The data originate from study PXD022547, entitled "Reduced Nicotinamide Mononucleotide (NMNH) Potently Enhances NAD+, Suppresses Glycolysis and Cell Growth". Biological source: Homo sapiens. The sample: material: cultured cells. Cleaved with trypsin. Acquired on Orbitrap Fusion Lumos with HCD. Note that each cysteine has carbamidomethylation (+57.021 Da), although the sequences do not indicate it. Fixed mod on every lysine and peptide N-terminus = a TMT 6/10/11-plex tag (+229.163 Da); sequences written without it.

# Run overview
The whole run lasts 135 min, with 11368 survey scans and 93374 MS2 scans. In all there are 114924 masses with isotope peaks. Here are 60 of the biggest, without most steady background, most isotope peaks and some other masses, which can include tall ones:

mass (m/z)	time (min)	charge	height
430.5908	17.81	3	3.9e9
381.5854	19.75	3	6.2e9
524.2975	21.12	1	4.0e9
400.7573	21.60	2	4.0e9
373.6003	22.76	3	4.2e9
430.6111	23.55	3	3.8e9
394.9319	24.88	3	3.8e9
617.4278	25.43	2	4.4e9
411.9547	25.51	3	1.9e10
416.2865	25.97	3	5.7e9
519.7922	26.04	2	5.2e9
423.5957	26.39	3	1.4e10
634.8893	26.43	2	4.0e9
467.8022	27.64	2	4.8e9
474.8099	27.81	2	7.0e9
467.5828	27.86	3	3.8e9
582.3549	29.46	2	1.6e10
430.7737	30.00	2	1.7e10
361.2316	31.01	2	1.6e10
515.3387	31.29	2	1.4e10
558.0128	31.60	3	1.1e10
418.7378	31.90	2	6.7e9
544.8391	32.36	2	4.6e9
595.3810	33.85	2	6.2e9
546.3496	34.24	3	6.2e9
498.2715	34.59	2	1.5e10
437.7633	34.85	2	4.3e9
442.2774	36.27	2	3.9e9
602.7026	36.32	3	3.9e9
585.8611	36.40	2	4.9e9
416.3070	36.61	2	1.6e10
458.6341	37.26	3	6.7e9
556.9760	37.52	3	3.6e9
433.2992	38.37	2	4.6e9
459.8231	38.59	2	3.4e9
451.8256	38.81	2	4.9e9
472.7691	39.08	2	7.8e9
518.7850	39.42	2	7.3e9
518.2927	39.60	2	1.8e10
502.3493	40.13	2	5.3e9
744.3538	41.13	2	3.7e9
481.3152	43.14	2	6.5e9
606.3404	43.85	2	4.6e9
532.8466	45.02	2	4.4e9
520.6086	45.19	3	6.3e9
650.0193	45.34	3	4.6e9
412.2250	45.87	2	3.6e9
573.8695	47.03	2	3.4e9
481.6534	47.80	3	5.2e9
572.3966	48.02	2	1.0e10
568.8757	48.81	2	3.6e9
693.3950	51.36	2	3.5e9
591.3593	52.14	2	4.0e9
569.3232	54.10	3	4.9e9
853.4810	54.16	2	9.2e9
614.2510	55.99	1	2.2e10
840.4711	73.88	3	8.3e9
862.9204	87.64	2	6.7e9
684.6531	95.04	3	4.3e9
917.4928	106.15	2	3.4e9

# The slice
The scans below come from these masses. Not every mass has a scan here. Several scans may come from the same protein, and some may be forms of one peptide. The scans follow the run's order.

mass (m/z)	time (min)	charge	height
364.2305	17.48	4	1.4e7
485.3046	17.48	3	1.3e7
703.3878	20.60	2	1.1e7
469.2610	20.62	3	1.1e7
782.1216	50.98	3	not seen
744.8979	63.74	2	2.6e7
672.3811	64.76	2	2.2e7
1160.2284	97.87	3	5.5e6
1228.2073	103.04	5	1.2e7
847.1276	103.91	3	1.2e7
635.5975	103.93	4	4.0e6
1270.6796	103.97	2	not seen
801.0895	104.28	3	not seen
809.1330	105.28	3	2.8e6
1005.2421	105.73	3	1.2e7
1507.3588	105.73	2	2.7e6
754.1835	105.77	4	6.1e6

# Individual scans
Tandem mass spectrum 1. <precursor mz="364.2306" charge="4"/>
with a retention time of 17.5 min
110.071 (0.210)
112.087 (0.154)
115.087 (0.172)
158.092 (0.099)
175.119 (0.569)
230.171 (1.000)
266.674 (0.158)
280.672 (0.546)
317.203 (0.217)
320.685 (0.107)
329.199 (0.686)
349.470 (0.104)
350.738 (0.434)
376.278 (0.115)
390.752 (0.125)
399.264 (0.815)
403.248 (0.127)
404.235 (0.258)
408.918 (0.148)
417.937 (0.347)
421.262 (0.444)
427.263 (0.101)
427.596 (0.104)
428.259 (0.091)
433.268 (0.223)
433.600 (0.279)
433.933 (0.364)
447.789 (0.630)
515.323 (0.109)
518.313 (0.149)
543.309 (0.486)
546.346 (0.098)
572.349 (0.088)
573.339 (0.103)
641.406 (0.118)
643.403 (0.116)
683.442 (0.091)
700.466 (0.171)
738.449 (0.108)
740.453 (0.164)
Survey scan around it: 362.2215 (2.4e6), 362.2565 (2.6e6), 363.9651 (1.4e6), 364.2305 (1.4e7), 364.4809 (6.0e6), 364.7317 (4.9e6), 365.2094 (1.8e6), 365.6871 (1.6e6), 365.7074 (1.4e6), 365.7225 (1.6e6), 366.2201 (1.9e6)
Explained peaks:
175.119,y1
700.466,y4
350.738,y4^2
399.264,y5^2
447.789,y6^2
317.203,b1
404.235,b2
280.672,b3^2
329.199,b4^2
158.092,y1-NH3
683.442,y4-NH3
390.752,y5-NH3^2
543.309,b3-NH3
320.685,b4-NH3^2
112.087,imm. R-NH3
230.171,cleaved tag
Best hit: SSRPPPAKR
Probability: 99%
From: 28S rRNA (cytosine(4447)-C(5))-methyltransferase (NOP2, P46087)

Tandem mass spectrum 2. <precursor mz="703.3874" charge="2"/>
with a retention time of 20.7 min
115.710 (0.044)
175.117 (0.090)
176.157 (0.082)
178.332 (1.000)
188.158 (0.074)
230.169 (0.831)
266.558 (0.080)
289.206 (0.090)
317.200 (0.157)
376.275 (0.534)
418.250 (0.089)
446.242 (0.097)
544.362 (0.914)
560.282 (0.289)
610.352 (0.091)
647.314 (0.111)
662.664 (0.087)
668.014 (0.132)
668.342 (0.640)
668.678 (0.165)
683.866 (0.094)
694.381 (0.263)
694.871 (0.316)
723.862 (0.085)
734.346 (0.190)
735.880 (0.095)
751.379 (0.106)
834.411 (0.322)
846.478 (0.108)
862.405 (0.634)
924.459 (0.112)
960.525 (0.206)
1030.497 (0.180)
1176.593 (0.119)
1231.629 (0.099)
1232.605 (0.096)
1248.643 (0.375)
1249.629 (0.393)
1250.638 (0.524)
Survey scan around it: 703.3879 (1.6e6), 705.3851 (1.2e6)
Explained peaks:
376.275,y1
544.362,y3
846.478,y6
960.525,y7
317.200,b1
446.242,b2
560.282,b3
647.314,b4
734.346,b5
862.405,b6
1030.497,b8
289.206,a1
418.250,a2
834.411,a6
694.381,precursor-H2O^2
694.871,precursor-NH3^2
230.169,cleaved tag
Best hit: SENSSQPAK
Probability: 99%
From: 28S rRNA (cytosine(4447)-C(5))-methyltransferase (NOP2, P46087)

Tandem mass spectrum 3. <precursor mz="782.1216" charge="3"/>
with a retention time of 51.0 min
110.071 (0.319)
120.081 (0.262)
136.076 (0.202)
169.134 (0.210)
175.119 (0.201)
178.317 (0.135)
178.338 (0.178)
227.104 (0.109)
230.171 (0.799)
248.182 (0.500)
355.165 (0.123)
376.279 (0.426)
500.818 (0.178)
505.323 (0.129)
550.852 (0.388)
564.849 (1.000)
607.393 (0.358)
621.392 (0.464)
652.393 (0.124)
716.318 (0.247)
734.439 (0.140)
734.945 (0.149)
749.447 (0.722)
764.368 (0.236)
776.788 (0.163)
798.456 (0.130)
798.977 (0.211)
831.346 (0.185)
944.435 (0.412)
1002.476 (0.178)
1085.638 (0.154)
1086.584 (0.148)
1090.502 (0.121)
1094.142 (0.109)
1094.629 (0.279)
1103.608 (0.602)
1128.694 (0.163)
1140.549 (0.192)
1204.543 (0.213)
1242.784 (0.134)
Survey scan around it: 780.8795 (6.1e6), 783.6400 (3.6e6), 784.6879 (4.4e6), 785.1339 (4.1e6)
Explained peaks:
376.279,y1
505.323,y2
652.393,y3
749.447,y4
1103.608,y7
500.818,b5^2
1128.694,b6
564.849,b6^2
621.392,b7^2
734.439,b9^2
1086.584,y7-NH3
227.104,PE internal
355.165,PEQ internal
120.081,imm. F
230.171,cleaved tag
734.945,b9^2 M+1
Best hit: GVEKQQLPEQPFEK
Probability: 99%
From: 28S rRNA (cytosine(4447)-C(5))-methyltransferase (NOP2, P46087)

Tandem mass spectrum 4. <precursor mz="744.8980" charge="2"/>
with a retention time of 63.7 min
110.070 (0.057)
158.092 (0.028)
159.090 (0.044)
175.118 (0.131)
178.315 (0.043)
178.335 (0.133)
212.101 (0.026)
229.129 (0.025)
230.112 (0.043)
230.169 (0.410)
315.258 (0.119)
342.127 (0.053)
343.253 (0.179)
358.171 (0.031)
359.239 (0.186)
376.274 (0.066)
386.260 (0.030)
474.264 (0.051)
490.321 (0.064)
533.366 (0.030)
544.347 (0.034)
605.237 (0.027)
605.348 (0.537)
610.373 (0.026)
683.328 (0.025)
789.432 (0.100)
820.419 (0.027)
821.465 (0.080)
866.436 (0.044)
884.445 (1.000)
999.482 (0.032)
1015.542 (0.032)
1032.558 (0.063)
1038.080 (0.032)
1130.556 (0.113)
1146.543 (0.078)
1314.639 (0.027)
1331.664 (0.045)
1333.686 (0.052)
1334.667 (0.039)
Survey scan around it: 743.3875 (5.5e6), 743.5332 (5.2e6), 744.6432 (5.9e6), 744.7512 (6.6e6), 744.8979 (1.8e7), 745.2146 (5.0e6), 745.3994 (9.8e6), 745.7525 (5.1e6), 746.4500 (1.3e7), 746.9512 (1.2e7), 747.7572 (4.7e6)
Explained peaks:
175.118,y1
359.239,y3
474.264,y4
884.445,y8
999.482,y9
1146.543,y10
343.253,b1
490.321,b2
605.348,b3
789.432,b5
1130.556,b8
158.092,y1-NH3
229.129,y2-NH3
683.328,y6-NH3
866.436,y8-H2O
315.258,a1
342.127,PED internal
230.169,cleaved tag
Best hit: IFDPSPEDIAR
Probability: 99%
From: GTP-binding protein 8 (GTPBP8, Q8N3Z3)

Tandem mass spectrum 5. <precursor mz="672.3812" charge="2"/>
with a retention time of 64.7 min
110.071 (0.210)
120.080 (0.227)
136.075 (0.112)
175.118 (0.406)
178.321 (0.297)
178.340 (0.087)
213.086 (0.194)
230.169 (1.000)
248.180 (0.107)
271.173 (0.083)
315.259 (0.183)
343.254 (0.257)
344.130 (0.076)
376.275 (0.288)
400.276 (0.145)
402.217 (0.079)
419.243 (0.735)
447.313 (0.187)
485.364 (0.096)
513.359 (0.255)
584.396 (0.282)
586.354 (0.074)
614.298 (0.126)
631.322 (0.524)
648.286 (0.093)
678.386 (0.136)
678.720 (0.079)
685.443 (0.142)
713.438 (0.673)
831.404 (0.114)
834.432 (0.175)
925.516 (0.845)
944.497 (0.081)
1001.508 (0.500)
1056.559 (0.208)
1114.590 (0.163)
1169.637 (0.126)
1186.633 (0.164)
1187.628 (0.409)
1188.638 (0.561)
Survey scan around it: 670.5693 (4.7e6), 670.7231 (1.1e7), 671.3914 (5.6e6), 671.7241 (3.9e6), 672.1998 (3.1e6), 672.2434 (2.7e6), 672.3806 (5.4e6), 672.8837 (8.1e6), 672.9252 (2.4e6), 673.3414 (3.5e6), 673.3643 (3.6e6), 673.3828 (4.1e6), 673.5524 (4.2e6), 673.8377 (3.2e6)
Explained peaks:
175.118,y1
419.243,y3
631.322,y5
831.404,y7
1001.508,y9
343.254,b1
400.276,b2
513.359,b3
584.396,b4
713.438,b5
925.516,b7
1056.559,b8
1169.637,b9
271.173,y2-NH3
402.217,y3-NH3
614.298,y5-NH3
315.259,a1
485.364,a3
685.443,a5
213.086,PD internal
344.130,PDM internal
230.169,cleaved tag
Best hit: LGLAEPDMLR
Probability: 99%
From: Origin recognition complex subunit 6 (ORC6, Q9Y5N6)

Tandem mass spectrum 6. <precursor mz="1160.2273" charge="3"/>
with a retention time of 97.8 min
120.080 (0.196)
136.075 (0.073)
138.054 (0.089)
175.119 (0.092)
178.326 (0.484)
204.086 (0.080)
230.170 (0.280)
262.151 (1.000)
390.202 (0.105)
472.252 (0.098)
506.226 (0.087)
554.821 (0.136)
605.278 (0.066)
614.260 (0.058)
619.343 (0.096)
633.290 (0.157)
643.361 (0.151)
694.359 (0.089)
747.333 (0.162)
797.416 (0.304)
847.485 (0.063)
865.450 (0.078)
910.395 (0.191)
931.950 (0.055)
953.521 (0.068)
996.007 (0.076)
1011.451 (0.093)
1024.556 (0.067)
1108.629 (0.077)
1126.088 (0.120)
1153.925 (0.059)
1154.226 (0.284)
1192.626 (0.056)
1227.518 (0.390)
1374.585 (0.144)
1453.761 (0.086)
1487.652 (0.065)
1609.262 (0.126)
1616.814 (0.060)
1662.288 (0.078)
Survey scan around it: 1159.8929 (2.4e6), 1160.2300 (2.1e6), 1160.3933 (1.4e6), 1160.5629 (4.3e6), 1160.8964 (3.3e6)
Explained peaks:
175.119,y1
262.151,y2
694.359,y6
1108.629,y8
554.821,y8^2
619.343,y9^2
1453.761,y11
1616.814,y12
865.450,y13^2
996.007,y15^2
1126.088,y17^2
390.202,b1
633.290,b3
747.333,b4
910.395,b5
1011.451,b6
1227.518,b8
1374.585,b9
1487.652,b10
1154.226,precursor-NH3^3
120.080,imm. F
136.075,imm. Y
230.170,cleaved tag
Best hit: CNENYTTDFIFNLYSEEGKGIFDSR with an M+1 precursor
Probability: 90%
From: ATP-dependent 6-phosphofructokinase, muscle type (PFKM, P08237)

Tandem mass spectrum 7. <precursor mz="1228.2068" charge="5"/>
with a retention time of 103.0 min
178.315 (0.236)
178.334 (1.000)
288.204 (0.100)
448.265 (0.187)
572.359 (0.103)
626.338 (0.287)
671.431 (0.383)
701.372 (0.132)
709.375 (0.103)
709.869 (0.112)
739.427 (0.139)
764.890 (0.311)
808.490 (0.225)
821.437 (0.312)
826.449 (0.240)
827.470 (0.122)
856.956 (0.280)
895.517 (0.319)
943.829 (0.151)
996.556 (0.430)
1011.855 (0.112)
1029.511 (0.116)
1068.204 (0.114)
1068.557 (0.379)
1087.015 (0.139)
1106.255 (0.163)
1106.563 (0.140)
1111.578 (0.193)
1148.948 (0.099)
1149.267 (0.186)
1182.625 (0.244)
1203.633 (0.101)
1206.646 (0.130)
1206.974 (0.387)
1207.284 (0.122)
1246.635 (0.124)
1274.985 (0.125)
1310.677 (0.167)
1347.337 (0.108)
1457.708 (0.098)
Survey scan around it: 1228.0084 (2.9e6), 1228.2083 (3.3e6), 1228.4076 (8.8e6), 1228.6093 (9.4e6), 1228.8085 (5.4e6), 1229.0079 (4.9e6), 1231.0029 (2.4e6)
Explained peaks: none
Best hit: unidentified

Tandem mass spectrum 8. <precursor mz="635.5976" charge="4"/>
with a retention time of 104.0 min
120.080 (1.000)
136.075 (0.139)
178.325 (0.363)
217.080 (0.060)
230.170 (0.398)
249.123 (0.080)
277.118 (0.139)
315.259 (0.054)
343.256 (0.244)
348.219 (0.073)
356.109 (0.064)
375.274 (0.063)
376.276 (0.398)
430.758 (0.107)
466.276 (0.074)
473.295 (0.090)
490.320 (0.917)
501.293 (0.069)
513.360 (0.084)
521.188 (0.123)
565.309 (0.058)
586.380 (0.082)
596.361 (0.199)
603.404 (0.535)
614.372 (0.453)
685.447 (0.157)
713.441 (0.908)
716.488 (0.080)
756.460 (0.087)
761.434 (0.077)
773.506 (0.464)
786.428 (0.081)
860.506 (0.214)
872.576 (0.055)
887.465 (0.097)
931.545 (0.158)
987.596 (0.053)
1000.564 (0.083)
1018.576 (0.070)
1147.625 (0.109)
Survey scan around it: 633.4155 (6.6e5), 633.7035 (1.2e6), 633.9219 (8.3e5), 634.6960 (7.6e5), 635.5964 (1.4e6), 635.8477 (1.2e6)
Explained peaks:
376.276,y1
490.320,y2
603.404,y3
716.488,y4
773.506,y5
872.576,y6
987.596,y7
343.256,b1
614.372,b4
713.441,b5
860.506,b6
931.545,b7
1018.576,b8
1147.625,b9
473.295,y2-NH3
586.380,y3-NH3
596.361,b4-H2O
1000.564,b8-H2O
315.259,a1
685.447,a5
217.080,SE internal
249.123,EF-CO internal
277.118,EF internal
521.188,FEED internal
120.080,imm. F
230.170,cleaved tag
Best hit: LPSSVFASEFEEDVGLLNK
Probability: 99%
From: Protein LTV1 homolog (LTV1, Q96GA3)

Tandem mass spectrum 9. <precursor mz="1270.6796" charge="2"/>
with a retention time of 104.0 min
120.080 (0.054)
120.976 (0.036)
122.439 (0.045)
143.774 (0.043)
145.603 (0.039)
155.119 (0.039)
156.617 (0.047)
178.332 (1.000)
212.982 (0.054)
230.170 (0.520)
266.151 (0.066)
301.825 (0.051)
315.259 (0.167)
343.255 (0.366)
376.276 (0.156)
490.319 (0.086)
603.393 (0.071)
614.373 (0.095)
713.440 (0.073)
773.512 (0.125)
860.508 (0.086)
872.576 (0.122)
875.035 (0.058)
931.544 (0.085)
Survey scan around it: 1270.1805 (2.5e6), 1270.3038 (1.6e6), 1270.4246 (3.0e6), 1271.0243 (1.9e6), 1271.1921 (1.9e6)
Explained peaks:
376.276,y1
490.319,y2
773.512,y5
872.576,y6
343.255,b1
614.373,b4
713.440,b5
860.508,b6
931.544,b7
315.259,a1
120.080,imm. F
230.170,cleaved tag
Best hit: LPSSVFASEFEEDVGLLNK with an M+1 precursor
Probability: 90%
From: Protein LTV1 homolog (LTV1, Q96GA3)

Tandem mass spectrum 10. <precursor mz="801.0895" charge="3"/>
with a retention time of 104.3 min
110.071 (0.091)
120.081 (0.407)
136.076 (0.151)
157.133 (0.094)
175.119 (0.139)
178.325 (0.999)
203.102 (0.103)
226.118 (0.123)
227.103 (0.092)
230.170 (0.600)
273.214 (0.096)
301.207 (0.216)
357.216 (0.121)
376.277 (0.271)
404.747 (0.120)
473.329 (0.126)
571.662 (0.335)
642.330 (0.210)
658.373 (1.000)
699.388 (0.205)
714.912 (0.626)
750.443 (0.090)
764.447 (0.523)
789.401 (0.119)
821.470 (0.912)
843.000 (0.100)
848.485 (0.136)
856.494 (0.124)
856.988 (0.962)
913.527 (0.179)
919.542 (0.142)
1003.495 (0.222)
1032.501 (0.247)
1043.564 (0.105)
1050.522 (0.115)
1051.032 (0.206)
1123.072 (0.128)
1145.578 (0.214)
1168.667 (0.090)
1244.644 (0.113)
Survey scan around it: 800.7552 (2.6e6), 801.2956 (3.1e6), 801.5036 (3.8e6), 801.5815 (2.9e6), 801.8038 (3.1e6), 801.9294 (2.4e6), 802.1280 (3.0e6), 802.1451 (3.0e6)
Explained peaks:
175.119,y1
699.388,y9^2
1050.522,y15^2
301.207,b1
642.330,b4
789.401,b5
1003.495,b7
273.214,a1
120.081,imm. F
136.076,imm. Y
230.170,cleaved tag
1051.032,y15^2 M+1
Best hit: APEDFVDMVETYLKER with an M+1 precursor
Probability: 75%
From: GTP-binding protein 8 (GTPBP8, Q8N3Z3), if the peptide is right

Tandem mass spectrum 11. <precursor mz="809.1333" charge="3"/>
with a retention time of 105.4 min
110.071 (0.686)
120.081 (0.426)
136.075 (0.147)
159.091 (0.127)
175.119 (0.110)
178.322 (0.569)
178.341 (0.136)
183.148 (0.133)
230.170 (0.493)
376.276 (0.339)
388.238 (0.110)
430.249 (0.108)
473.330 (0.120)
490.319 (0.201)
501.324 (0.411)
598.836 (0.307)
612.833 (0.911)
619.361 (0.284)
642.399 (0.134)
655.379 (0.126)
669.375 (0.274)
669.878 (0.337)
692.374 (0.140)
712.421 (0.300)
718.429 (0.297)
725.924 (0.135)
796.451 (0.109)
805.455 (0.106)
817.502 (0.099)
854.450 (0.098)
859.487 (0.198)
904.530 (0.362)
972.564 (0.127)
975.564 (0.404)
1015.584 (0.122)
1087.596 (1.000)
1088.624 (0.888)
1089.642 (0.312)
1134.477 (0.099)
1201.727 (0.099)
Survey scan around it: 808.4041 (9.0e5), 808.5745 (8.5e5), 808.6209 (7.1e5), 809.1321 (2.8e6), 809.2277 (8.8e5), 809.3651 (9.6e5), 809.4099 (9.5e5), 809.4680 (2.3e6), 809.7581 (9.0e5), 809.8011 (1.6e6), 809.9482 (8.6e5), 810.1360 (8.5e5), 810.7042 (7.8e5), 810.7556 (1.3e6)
Explained peaks:
376.276,y1
490.319,y2
619.361,y3
718.429,y4
817.502,y5
904.530,y6
975.564,y7
1201.727,y9
388.238,b2
501.324,b3
712.421,b5
859.487,b6
972.564,b7
1087.596,b8
612.833,b9^2
669.375,b10^2
725.924,b11^2
473.330,a3
110.071,imm. H
120.081,imm. F
230.170,cleaved tag
669.878,b10^2 M+1
Best hit: ASLPNFLDHIIASVVENK
Probability: 99%
From: Lysine-specific demethylase 3B (KDM3B, Q7LBC6)

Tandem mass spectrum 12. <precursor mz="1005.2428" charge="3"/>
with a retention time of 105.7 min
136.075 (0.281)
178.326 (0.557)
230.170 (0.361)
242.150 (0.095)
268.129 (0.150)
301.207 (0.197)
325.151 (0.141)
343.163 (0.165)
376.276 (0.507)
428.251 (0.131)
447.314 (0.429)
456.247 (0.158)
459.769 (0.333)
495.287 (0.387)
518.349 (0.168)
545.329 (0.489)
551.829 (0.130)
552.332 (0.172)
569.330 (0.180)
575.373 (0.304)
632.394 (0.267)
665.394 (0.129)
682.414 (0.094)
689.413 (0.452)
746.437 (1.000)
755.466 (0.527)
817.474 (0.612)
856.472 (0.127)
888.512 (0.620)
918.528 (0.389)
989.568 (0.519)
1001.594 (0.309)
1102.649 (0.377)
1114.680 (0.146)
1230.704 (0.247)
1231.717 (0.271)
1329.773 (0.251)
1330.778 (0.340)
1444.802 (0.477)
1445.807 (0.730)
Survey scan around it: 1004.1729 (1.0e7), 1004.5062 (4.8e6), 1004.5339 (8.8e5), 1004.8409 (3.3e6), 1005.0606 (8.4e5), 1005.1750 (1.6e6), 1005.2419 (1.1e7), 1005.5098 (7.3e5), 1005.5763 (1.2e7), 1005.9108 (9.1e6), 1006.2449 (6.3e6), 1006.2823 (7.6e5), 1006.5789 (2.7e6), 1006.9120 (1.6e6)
Explained peaks:
376.276,y1
447.314,y2
518.349,y3
575.373,y4
632.394,y5
689.413,y6
746.437,y7
817.474,y8
888.512,y9
1001.594,y10
1114.680,y11
301.207,b1
545.329,b3
755.466,b5
918.528,b6
989.568,b7
1102.649,b8
1230.704,b9
1329.773,b10
1444.802,b11
242.150,LQ internal
343.163,QVD internal
456.247,LQVD internal
569.330,PSTGLL internal
136.075,imm. Y
230.170,cleaved tag
1231.717,b9 M+1
1330.778,b10 M+1
1445.807,b11 M+1
Best hit: APFPLYALQVDPSTGLLIAAGGGGAAK
Probability: 99%
From: Guanine nucleotide-exchange factor SEC12 (PREB, Q9HCU5)

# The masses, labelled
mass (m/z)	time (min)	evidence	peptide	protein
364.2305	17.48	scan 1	SSRPPPAKR	NOP2
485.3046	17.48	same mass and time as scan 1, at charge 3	SSRPPPAKR	NOP2
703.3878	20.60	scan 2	SENSSQPAK	NOP2
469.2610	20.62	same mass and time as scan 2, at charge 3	SENSSQPAK	NOP2
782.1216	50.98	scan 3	GVEKQQLPEQPFEK	NOP2
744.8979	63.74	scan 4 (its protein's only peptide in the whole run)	IFDPSPEDIAR	GTPBP8 (rests on one peptide)
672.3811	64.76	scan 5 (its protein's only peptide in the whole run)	LGLAEPDMLR	ORC6 (rests on one peptide)
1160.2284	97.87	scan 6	CNENYTTDFIFNLYSEEGKGIFDSR with an M+1 precursor	PFKM
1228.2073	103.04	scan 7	unlabelled	-
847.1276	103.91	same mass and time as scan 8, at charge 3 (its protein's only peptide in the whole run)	LPSSVFASEFEEDVGLLNK	LTV1 (rests on one peptide)
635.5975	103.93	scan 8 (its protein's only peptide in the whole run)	LPSSVFASEFEEDVGLLNK	LTV1 (rests on one peptide)
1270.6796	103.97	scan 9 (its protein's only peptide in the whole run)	LPSSVFASEFEEDVGLLNK with an M+1 precursor	LTV1 (rests on one peptide)
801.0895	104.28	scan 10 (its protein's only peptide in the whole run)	APEDFVDMVETYLKER with an M+1 precursor (uncertain)	GTPBP8, if the peptide is right (rests on one peptide)
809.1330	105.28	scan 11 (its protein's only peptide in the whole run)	ASLPNFLDHIIASVVENK	KDM3B (rests on one peptide)
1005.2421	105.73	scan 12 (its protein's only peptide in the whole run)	APFPLYALQVDPSTGLLIAAGGGGAAK	PREB (rests on one peptide)
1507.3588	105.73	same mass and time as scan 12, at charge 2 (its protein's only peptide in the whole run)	APFPLYALQVDPSTGLLIAAGGGGAAK	PREB (rests on one peptide)
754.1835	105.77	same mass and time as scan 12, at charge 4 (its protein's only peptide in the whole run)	APFPLYALQVDPSTGLLIAAGGGGAAK	PREB (rests on one peptide)

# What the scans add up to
- Scans 1, 2 and 3: 3 peptides of 28S rRNA (cytosine(4447)-C(5))-methyltransferase (NOP2, P46087). These scans cover residues 616-624, 754-767 and 790-798 of its 812 residues.